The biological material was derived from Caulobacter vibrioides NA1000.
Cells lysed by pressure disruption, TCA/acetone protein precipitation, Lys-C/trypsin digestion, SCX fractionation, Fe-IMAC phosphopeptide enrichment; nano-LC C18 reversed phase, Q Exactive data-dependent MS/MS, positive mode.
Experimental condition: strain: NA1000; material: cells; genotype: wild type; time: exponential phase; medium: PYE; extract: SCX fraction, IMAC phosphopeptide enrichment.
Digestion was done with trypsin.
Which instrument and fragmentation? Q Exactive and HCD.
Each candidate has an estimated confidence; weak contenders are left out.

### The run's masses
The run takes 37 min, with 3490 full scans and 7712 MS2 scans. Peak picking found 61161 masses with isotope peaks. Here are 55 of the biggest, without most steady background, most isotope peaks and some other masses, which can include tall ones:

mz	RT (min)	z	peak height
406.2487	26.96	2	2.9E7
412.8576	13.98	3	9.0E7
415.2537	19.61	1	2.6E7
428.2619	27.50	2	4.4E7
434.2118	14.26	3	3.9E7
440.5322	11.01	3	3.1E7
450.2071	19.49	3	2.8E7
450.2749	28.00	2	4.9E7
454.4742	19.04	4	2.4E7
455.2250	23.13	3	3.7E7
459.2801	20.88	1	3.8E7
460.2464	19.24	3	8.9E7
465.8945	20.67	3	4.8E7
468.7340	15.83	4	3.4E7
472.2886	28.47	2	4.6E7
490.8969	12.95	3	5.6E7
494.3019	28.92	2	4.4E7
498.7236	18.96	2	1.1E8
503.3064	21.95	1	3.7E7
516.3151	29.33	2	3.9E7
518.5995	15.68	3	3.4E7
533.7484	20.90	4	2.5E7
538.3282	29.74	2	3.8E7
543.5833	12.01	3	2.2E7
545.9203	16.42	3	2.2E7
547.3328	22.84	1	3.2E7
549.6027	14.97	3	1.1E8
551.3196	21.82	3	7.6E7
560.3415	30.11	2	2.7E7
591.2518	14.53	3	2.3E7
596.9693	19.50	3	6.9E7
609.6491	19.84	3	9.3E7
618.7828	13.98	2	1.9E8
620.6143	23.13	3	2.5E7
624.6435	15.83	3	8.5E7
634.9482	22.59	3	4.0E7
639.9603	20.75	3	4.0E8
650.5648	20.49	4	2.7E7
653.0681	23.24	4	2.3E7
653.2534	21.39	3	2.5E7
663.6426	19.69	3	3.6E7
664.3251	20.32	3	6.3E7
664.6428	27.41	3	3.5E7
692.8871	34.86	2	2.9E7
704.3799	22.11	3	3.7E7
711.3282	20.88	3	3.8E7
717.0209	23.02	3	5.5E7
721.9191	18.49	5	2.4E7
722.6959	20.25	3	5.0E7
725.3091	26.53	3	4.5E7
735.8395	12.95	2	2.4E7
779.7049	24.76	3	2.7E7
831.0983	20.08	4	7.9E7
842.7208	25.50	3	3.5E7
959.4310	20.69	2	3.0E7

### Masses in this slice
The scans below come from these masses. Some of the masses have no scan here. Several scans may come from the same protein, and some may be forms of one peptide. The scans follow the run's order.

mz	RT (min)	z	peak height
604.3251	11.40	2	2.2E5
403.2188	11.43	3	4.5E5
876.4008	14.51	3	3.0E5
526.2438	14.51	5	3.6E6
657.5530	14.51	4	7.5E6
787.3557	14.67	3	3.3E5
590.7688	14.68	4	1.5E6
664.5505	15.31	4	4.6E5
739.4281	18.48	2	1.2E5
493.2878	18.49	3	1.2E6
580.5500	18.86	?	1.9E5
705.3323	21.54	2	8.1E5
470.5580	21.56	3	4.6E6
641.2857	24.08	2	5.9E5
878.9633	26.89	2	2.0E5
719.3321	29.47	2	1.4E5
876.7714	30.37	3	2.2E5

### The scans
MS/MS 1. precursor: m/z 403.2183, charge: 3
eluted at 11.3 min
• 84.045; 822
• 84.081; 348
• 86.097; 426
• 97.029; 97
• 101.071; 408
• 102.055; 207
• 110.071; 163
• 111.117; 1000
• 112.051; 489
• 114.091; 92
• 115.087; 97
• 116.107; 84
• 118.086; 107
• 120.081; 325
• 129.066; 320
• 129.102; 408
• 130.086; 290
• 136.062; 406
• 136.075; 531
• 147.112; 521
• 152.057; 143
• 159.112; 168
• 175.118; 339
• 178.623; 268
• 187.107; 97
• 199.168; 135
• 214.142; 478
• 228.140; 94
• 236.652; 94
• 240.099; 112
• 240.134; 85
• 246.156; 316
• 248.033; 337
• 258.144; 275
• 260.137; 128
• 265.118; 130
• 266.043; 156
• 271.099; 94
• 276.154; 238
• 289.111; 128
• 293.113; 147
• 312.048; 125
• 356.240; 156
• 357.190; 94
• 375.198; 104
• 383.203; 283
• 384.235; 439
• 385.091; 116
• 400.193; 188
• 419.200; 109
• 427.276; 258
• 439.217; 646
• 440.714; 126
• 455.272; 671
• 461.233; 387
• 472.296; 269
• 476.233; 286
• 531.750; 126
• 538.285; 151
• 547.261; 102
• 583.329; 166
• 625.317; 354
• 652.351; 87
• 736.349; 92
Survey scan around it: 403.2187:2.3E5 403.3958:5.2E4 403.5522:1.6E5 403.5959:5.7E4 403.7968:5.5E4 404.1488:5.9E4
Identified fragments:
| m/z | ion |
|---|---|
| 84.045 | imm E-H2O |
| 84.081 | imm K-NH3 |
| 101.071 | imm Q |
| 102.055 | imm E |
| 120.081 | b2-NH3++ |
| 129.102 | y1-H2O |
| 130.086 | y1-NH3 |
| 136.075 | imm Y |
| 147.112 | y1 |
| 228.140 | b5++ |
| 258.144 | y2-H2O |
| 276.154 | y2 |
| 356.240 | a4 |
| 384.235 | b4 |
| 427.276 | a5 |
| 439.217 | y3 |
| 455.272 | b5 |
| 538.285 | y4 |
| 583.329 | b6 |
| 625.317 | y5 |
| 652.351 | b7-H2O |
| 736.349 | y6-NH3 |
Peptide candidates:
1. VRGAAQSVYEK | almost certain, 99%

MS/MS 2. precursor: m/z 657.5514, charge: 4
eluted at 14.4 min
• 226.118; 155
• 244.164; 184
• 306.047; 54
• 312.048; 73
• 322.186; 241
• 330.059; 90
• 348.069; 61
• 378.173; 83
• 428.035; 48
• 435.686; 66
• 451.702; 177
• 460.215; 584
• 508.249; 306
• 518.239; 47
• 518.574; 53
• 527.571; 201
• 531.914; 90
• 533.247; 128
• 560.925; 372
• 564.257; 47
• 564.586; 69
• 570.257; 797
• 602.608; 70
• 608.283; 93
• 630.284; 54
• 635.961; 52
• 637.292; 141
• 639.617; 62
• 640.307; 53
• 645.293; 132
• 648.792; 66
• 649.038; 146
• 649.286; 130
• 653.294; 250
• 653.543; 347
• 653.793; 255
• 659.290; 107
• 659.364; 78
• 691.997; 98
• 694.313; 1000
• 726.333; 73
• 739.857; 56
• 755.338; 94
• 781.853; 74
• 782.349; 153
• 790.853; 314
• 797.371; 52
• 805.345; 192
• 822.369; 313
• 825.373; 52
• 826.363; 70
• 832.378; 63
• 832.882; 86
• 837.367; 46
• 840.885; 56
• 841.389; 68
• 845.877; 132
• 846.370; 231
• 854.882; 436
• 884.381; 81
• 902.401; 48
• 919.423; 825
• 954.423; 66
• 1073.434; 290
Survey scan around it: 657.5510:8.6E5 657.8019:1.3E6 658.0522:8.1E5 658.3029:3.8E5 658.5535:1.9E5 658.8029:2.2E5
Identified fragments:
| m/z | ion |
|---|---|
| 226.118 | y3++ |
| 322.186 | y2 |
| 378.173 | b6++ |
| 435.686 | b7++ |
| 451.702 | y8-NH3++ |
| 460.215 | y8++ |
| 508.249 | y4 |
| 527.571 | b14+++ |
| 570.257 | b15+++ |
| 602.608 | b16+++ |
| 637.292 | y5 |
| 640.307 | b5 |
| 645.293 | b17+++ |
| 653.294 | parent-NH3++++ |
| 653.543 | parent-NH3++++ iso1 |
| 653.793 | parent-NH3++++ iso2 |
| 694.313 | y6 |
| 726.333 | b13++ |
| 755.338 | b6 |
| 781.853 | b14-H2O++ |
| 790.853 | b14++ |
| 805.345 | y7-NH3 |
| 822.369 | y7 |
| 845.877 | b15-H2O++ |
| 846.370 | b15-NH3++ |
| 854.882 | b15++ |
| 902.401 | y8-NH3 |
| 919.423 | y8 |
Peptide candidates:
1. DDRPRDDRPAAEGEQPQGEGEFR | almost certain, 99%

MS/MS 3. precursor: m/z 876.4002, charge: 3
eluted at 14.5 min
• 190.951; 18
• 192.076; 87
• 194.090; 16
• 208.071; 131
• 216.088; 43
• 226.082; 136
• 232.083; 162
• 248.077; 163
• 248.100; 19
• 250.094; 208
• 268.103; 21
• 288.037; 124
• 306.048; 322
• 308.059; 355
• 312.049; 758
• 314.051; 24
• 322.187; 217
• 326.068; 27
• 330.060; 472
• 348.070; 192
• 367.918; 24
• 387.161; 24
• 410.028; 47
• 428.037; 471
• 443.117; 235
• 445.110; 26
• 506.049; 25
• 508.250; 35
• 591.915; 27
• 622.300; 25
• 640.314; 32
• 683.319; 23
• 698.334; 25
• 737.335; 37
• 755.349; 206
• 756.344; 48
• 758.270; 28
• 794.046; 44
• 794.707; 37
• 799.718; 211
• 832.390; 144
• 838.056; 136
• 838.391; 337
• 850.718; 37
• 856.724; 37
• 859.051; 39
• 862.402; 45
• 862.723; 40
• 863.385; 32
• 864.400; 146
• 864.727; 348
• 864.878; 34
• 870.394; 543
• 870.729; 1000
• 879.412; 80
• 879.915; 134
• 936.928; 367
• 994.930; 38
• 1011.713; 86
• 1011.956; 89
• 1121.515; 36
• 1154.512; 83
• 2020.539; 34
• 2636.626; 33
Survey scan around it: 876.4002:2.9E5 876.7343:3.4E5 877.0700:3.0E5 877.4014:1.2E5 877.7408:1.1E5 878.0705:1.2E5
Same neutral mass as scan 2, in a different charge state and at about the same time. The peaks in common include scan 2's b5, b6, y2 and y4.
Identified fragments:
| m/z | ion |
|---|---|
| 322.187 | y2 |
| 387.161 | b3 |
| 508.250 | y4 |
| 622.300 | b5-H2O |
| 640.314 | b5 |
| 737.335 | b6-H2O |
| 755.349 | b6 |
| 799.718 | y21+++ |
| 838.056 | y22+++ |
| 838.391 | y22+++ iso1 |
| 870.394 | parent-H2O+++ |
| 870.729 | parent-NH3+++ |
| 879.412 | y16++ |
| 879.915 | y16++ iso1 |
| 936.928 | y17++ |
Peptide candidates:
1. DDRPRDDRPAAEGEQPQGEGEFR | highly likely, 90%

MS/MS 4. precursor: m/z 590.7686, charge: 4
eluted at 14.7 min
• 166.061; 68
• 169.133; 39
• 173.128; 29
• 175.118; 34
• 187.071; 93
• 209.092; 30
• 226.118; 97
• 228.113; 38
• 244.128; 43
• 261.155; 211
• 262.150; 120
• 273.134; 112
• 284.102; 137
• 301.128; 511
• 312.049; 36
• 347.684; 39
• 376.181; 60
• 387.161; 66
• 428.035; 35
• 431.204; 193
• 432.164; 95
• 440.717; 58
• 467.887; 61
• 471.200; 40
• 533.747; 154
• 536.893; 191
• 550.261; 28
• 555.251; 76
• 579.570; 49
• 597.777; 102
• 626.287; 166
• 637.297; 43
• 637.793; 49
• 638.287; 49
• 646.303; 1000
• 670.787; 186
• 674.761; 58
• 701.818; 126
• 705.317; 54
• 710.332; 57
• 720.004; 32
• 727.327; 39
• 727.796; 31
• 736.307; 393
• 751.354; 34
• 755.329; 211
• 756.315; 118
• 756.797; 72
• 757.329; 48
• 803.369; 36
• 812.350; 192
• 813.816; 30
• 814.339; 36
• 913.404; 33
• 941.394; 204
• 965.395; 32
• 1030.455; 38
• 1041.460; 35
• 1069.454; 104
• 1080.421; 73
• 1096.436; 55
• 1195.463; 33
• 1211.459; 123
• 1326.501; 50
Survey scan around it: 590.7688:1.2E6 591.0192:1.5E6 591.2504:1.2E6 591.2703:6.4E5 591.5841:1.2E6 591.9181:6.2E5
Identified fragments:
| m/z | ion |
|---|---|
| 175.118 | y1 |
| 187.071 | int(EG) |
| 226.118 | int(QP) |
| 262.150 | y2 |
| 347.684 | y5++ |
| 387.161 | b3 |
| 431.204 | y11+++ |
| 440.717 | y7++ |
| 471.200 | b9++ |
| 533.747 | y9++ |
| 555.251 | b5 |
| 597.777 | y10++ |
| 626.287 | b6 |
| 637.297 | y11-H2O++ |
| 637.793 | y11-NH3++ |
| 646.303 | y11++ |
| 701.818 | y12-NH3++ |
| 710.332 | y12++ |
| 755.329 | b7 |
| 803.369 | y14++ |
| 812.350 | b8 |
| 913.404 | a9 |
| 941.394 | b9 |
| 1041.460 | a10 |
| 1069.454 | b10 |
Peptide candidates:
1. DDRPAAEGEQPQGEGEFRESR | almost certain, 99%

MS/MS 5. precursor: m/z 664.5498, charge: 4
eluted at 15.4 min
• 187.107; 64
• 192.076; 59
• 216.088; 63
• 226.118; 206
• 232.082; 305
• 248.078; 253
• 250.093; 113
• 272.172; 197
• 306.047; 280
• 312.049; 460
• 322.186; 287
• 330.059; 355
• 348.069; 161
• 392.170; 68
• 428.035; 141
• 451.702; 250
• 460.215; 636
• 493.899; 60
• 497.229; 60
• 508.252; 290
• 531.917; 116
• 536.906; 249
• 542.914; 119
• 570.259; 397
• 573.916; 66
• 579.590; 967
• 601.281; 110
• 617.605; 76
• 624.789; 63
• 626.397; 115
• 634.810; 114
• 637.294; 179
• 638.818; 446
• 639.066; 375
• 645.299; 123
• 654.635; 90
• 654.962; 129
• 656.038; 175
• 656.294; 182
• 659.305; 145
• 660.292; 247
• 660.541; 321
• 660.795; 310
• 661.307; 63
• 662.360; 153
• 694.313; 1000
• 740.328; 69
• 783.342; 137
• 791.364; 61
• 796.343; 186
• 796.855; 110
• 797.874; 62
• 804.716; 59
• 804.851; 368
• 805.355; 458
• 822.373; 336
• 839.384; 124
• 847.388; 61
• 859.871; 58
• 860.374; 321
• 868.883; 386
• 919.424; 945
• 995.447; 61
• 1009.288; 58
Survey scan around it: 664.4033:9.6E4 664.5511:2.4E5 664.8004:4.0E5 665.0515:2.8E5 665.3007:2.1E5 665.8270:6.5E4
Identified fragments:
| m/z | ion |
|---|---|
| 226.118 | y3++ |
| 322.186 | y2 |
| 392.170 | b6++ |
| 451.702 | y8-NH3++ |
| 460.215 | y8++ |
| 508.252 | y4 |
| 536.906 | b14+++ |
| 579.590 | b15+++ |
| 637.294 | y5 |
| 660.292 | parent-NH3++++ |
| 660.541 | parent-NH3++++ iso1 |
| 660.795 | parent-NH3++++ iso2 |
| 694.313 | y6 |
| 740.328 | b13++ |
| 783.342 | b6 |
| 796.343 | b14-NH3++ |
| 804.851 | b14++ |
| 805.355 | y7-NH3 |
| 822.373 | y7 |
| 859.871 | b15-H2O++ |
| 860.374 | b15-NH3++ |
| 868.883 | b15++ |
| 919.424 | y8 |
Peptide candidates:
1. [Formyl]-DDRPRDDRPAAEGEQPQGEGEFR | less likely, 35%

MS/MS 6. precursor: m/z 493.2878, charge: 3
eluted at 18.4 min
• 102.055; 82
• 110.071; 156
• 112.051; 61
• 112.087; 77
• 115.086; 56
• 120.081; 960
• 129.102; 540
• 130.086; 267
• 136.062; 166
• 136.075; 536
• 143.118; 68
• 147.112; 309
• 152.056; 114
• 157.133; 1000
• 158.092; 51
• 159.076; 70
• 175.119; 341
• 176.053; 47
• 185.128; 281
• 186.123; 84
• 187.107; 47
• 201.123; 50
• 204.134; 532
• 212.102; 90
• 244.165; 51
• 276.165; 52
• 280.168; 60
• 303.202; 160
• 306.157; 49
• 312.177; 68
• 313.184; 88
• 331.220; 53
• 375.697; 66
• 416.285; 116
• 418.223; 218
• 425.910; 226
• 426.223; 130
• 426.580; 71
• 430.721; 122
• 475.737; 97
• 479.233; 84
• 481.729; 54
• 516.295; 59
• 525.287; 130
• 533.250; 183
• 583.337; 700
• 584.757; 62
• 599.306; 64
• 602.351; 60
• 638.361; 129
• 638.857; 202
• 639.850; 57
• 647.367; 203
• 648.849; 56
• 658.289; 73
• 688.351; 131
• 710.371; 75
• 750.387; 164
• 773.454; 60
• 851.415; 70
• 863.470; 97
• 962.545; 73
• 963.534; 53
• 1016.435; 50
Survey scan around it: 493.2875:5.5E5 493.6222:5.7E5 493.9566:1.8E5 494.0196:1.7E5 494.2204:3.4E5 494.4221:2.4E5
Identified fragments:
| m/z | ion |
|---|---|
| 112.087 | imm R-NH3 |
| 129.102 | y1-H2O |
| 130.086 | y1-NH3 |
| 147.112 | y1 |
| 157.133 | a2 |
| 185.128 | b2 |
| 186.123 | y2-H2O |
| 187.107 | y2-NH3 |
| 204.134 | y2 |
| 303.202 | y3 |
| 313.184 | b3 |
| 416.285 | y4 |
| 583.337 | y11++ |
| 602.351 | y6 |
| 638.361 | y12-H2O++ |
| 638.857 | y12-NH3++ |
| 647.367 | y12++ |
Peptide candidates:
1. AIQPNRPVADIVGK | almost certain, 99%

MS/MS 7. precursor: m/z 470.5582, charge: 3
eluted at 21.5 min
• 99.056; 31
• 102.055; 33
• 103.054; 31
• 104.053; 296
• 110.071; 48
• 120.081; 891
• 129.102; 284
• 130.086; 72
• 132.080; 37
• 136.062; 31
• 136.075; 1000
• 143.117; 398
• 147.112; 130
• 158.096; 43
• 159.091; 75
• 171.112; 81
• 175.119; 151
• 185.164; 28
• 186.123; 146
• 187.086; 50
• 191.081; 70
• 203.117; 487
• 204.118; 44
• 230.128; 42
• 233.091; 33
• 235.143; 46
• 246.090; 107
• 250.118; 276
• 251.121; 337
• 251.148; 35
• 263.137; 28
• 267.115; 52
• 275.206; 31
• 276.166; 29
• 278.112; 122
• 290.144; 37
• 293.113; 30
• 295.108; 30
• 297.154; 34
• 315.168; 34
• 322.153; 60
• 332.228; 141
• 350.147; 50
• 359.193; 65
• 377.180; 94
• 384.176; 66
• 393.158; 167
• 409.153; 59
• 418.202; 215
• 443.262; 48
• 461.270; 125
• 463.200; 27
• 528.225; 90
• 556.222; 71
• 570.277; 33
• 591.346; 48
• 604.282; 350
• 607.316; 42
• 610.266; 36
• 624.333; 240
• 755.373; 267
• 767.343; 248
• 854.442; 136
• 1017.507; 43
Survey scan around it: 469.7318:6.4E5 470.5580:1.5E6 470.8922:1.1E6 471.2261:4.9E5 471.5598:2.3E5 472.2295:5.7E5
Identified fragments:
| m/z | ion |
|---|---|
| 102.055 | imm E |
| 104.053 | imm M |
| 120.081 | imm F |
| 129.102 | y1-H2O |
| 130.086 | y1-NH3 |
| 136.075 | imm Y |
| 147.112 | y1 |
| 186.123 | int(GK) |
| 235.143 | int(YV-CO) |
| 246.090 | int(MN) |
| 250.118 | int(NY-CO) |
| 251.121 | a2 |
| 263.137 | int(YV) |
| 267.115 | int(MY-CO) |
| 275.206 | y2 |
| 278.112 | int(NY) |
| 293.113 | int(YE) |
| 295.108 | int(MY) |
| 332.228 | y3 |
| 377.180 | int(NYV) |
| 393.158 | b3 |
| 409.153 | int(MNY) |
| 443.262 | y4-H2O |
| 461.270 | y4 |
| 528.225 | a4 |
| 556.222 | b4 |
| 624.333 | y5 |
| 755.373 | y6 |
| 854.442 | y7 |
| 1017.507 | y8 |
Peptide candidates:
1. FMNYVMYEGKK | almost certain, 99%

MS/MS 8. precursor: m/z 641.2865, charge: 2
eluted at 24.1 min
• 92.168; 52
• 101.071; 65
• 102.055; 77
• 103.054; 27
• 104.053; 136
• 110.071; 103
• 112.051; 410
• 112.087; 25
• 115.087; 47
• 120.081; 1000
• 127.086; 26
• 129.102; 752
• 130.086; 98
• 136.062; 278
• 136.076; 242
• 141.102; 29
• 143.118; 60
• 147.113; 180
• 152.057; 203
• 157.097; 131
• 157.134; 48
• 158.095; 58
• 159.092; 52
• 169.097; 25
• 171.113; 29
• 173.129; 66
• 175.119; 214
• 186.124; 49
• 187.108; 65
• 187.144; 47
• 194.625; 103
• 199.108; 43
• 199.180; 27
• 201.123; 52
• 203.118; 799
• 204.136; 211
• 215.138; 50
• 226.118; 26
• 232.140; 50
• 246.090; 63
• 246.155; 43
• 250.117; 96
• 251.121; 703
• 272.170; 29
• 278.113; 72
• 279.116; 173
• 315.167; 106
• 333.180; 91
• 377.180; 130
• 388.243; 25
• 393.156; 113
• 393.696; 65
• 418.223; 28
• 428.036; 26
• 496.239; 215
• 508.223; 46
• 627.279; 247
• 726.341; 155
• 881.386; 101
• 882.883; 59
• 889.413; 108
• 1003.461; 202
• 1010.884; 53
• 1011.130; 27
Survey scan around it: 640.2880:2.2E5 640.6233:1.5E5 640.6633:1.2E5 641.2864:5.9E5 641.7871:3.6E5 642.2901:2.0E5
Relative to scan 7, the neutral mass is about 128.09 Da lighter. Recurring here: scan 7's b3 and y1. Shifted by that mass: that scan's y3 to 204.136 (y2 here), y4 to 333.180 (y3 here), y5 to 496.239 (y4 here), y6 to 627.279 (y5 here), y7 to 726.341 (y6 here).
Identified fragments:
| m/z | ion |
|---|---|
| 102.055 | imm E |
| 104.053 | imm M |
| 120.081 | imm F |
| 129.102 | y1-H2O |
| 130.086 | y1-NH3 |
| 136.076 | imm Y |
| 147.113 | y1 |
| 186.124 | y2-H2O |
| 187.108 | y2-NH3 |
| 204.136 | y2 |
| 246.090 | int(MN) |
| 250.117 | int(NY-CO) |
| 251.121 | a2 |
| 278.113 | int(NY) |
| 279.116 | b2 |
| 315.167 | y3-H2O |
| 333.180 | y3 |
| 377.180 | int(NYV) |
| 393.156 | b3 |
| 496.239 | y4 |
| 508.223 | int(MNYV) |
| 627.279 | y5 |
| 726.341 | y6 |
| 889.413 | y7 |
| 1003.461 | y8 |
Peptide candidates:
1. FMNYVMYEGK | almost certain, 99%

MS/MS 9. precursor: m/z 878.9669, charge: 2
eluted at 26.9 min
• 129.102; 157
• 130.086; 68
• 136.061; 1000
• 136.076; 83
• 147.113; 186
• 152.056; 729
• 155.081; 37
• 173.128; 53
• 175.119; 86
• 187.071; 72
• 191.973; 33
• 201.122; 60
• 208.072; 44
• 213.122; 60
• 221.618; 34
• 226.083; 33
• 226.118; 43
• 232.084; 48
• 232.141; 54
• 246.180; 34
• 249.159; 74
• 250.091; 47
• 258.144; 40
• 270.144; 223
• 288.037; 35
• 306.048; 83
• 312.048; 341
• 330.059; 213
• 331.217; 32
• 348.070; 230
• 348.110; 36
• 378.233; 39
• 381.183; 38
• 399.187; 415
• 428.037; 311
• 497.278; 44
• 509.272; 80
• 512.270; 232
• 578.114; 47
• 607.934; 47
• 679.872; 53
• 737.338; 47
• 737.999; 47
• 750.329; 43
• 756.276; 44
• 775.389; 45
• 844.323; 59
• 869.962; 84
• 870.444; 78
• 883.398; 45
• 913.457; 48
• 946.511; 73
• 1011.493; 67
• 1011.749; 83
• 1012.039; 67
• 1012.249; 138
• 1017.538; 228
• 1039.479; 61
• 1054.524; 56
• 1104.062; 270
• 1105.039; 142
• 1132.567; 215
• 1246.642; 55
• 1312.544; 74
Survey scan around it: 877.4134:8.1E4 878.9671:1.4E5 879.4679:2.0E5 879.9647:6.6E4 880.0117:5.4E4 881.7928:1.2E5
Identified fragments:
| m/z | ion |
|---|---|
| 129.102 | y1-H2O |
| 130.086 | y1-NH3 |
| 147.113 | y1 |
| 213.122 | b2 |
| 246.180 | y2 |
| 270.144 | b3 |
| 399.187 | b4 |
| 509.272 | y10++ |
| 512.270 | b5 |
| 679.872 | y13++ |
| 869.962 | parent-H2O++ |
| 870.444 | parent-NH3++ |
| 946.511 | y9 |
| 1017.538 | y10 |
| 1132.567 | y11 |
Peptide candidates:
1. [Formyl]-LAGELLDASNNRGTAVK | highly likely, 90%

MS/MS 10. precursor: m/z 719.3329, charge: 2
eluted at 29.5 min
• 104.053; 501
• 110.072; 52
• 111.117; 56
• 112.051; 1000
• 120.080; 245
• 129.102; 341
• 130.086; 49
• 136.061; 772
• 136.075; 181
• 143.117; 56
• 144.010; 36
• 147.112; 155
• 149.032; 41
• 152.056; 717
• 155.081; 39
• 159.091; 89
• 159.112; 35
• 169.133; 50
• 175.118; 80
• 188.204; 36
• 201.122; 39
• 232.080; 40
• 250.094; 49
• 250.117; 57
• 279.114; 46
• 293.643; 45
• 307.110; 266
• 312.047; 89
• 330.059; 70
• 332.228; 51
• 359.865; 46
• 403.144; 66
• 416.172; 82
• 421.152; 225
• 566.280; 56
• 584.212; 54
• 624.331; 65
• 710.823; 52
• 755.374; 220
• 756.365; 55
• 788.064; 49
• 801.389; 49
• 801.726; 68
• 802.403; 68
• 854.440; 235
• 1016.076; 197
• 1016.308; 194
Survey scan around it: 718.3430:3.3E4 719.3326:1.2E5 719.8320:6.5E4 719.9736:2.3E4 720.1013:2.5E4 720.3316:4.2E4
Against scan 7, the neutral mass is about 28.00 Da heavier. Recurring here: that scan's y1, y3, y5, y6 and y7. Shifted by that mass: scan 7's b3 to 421.152, b4 to 584.212.
Identified fragments:
| m/z | ion |
|---|---|
| 104.053 | imm M |
| 120.080 | imm F |
| 129.102 | y1-H2O |
| 130.086 | y1-NH3 |
| 136.075 | imm Y |
| 147.112 | y1 |
| 279.114 | a2 |
| 307.110 | b2 |
| 332.228 | y3 |
| 403.144 | b3-H2O |
| 421.152 | b3 |
| 566.280 | y9++ |
| 584.212 | b4 |
| 624.331 | y5 |
| 710.823 | parent-NH3++ |
| 755.374 | y6 |
| 854.440 | y7 |
Peptide candidates:
1. [Formyl]-FMNYVMYEGKK | more likely than not, 80%

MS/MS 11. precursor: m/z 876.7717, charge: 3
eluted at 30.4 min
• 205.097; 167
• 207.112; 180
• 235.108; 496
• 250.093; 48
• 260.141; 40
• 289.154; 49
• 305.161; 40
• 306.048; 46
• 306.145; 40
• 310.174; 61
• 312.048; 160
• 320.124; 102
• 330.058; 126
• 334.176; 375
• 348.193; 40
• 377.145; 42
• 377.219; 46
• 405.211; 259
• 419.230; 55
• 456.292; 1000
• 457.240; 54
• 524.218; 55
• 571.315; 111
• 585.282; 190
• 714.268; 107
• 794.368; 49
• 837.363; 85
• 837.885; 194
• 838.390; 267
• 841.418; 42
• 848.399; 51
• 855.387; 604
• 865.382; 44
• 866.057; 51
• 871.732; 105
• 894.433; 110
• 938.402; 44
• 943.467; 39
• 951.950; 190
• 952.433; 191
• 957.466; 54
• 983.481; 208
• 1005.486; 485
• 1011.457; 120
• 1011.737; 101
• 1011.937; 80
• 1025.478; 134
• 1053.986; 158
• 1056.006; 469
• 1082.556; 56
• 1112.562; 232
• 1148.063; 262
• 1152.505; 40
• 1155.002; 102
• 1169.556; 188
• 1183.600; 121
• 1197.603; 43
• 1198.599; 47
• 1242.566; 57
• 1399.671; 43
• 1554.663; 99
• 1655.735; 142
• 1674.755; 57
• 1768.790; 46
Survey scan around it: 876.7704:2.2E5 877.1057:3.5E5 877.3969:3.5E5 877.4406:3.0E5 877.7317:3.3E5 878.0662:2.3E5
Identified fragments:
| m/z | ion |
|---|---|
| 207.112 | a2 |
| 235.108 | b2 |
| 334.176 | b3 |
| 377.219 | a4 |
| 405.211 | b4 |
| 456.292 | y4 |
| 571.315 | y5 |
| 585.282 | y10++ |
| 714.268 | int(PDRDDD) |
| 957.466 | y8 |
| 1005.486 | y18++ |
| 1056.006 | y19++ |
| 1112.562 | y20++ |
| 1148.063 | y21++ |
| 1169.556 | y10 |
| 1197.603 | y22++ |
Peptide candidates:
1. YAVAITPAMAELIDPDRDDDPIAR | highly likely, 90%

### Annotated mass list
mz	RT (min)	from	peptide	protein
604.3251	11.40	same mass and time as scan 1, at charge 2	VRGAAQSVYEK	DUF4167 domain-containing protein (A0A0H3C6N5)
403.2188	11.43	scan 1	VRGAAQSVYEK	DUF4167 domain-containing protein (A0A0H3C6N5)
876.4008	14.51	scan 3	DDRPRDDRPAAEGEQPQGEGEFR	DUF4167 domain-containing protein (A0A0H3C6N5)
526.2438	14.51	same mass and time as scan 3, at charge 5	DDRPRDDRPAAEGEQPQGEGEFR	DUF4167 domain-containing protein (A0A0H3C6N5)
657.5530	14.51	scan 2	DDRPRDDRPAAEGEQPQGEGEFR	DUF4167 domain-containing protein (A0A0H3C6N5)
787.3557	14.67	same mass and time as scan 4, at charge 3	DDRPAAEGEQPQGEGEFRESR	DUF4167 domain-containing protein (A0A0H3C6N5)
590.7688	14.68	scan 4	DDRPAAEGEQPQGEGEFRESR	DUF4167 domain-containing protein (A0A0H3C6N5)
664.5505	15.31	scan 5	[Formyl]-DDRPRDDRPAAEGEQPQGEGEFR (only a guess)	DUF4167 domain-containing protein (A0A0H3C6N5), if the peptide is right
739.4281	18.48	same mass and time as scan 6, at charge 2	AIQPNRPVADIVGK	DUF4167 domain-containing protein (A0A0H3C6N5)
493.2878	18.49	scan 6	AIQPNRPVADIVGK	DUF4167 domain-containing protein (A0A0H3C6N5)
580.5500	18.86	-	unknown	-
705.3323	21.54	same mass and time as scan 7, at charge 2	FMNYVMYEGKK	rpsG
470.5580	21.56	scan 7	FMNYVMYEGKK	rpsG
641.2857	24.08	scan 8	FMNYVMYEGK	rpsG
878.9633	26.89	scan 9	[Formyl]-LAGELLDASNNRGTAVK	rpsG
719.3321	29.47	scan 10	[Formyl]-FMNYVMYEGKK (uncertain)	rpsG, if the peptide is right
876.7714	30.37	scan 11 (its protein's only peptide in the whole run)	YAVAITPAMAELIDPDRDDDPIAR	Lysine 2,3-aminomutase (A0A0H3C4I7) (rests on one peptide)

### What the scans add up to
- Scans 1, 2, 3, 4 and 6: 4 peptides of DUF4167 domain-containing protein (CCNA_00920, A0A0H3C6N5). These scans cover residues 42-52, 85-98 and 230-255 of its 370 residues. Scan 5 may belong here too.
- Scans 7, 8 and 9: 3 peptides of Small ribosomal subunit protein uS7 (rpsG, B8H415). These scans cover residues 26-36 and 121-137 of its 157 residues. Scan 10 may belong here too.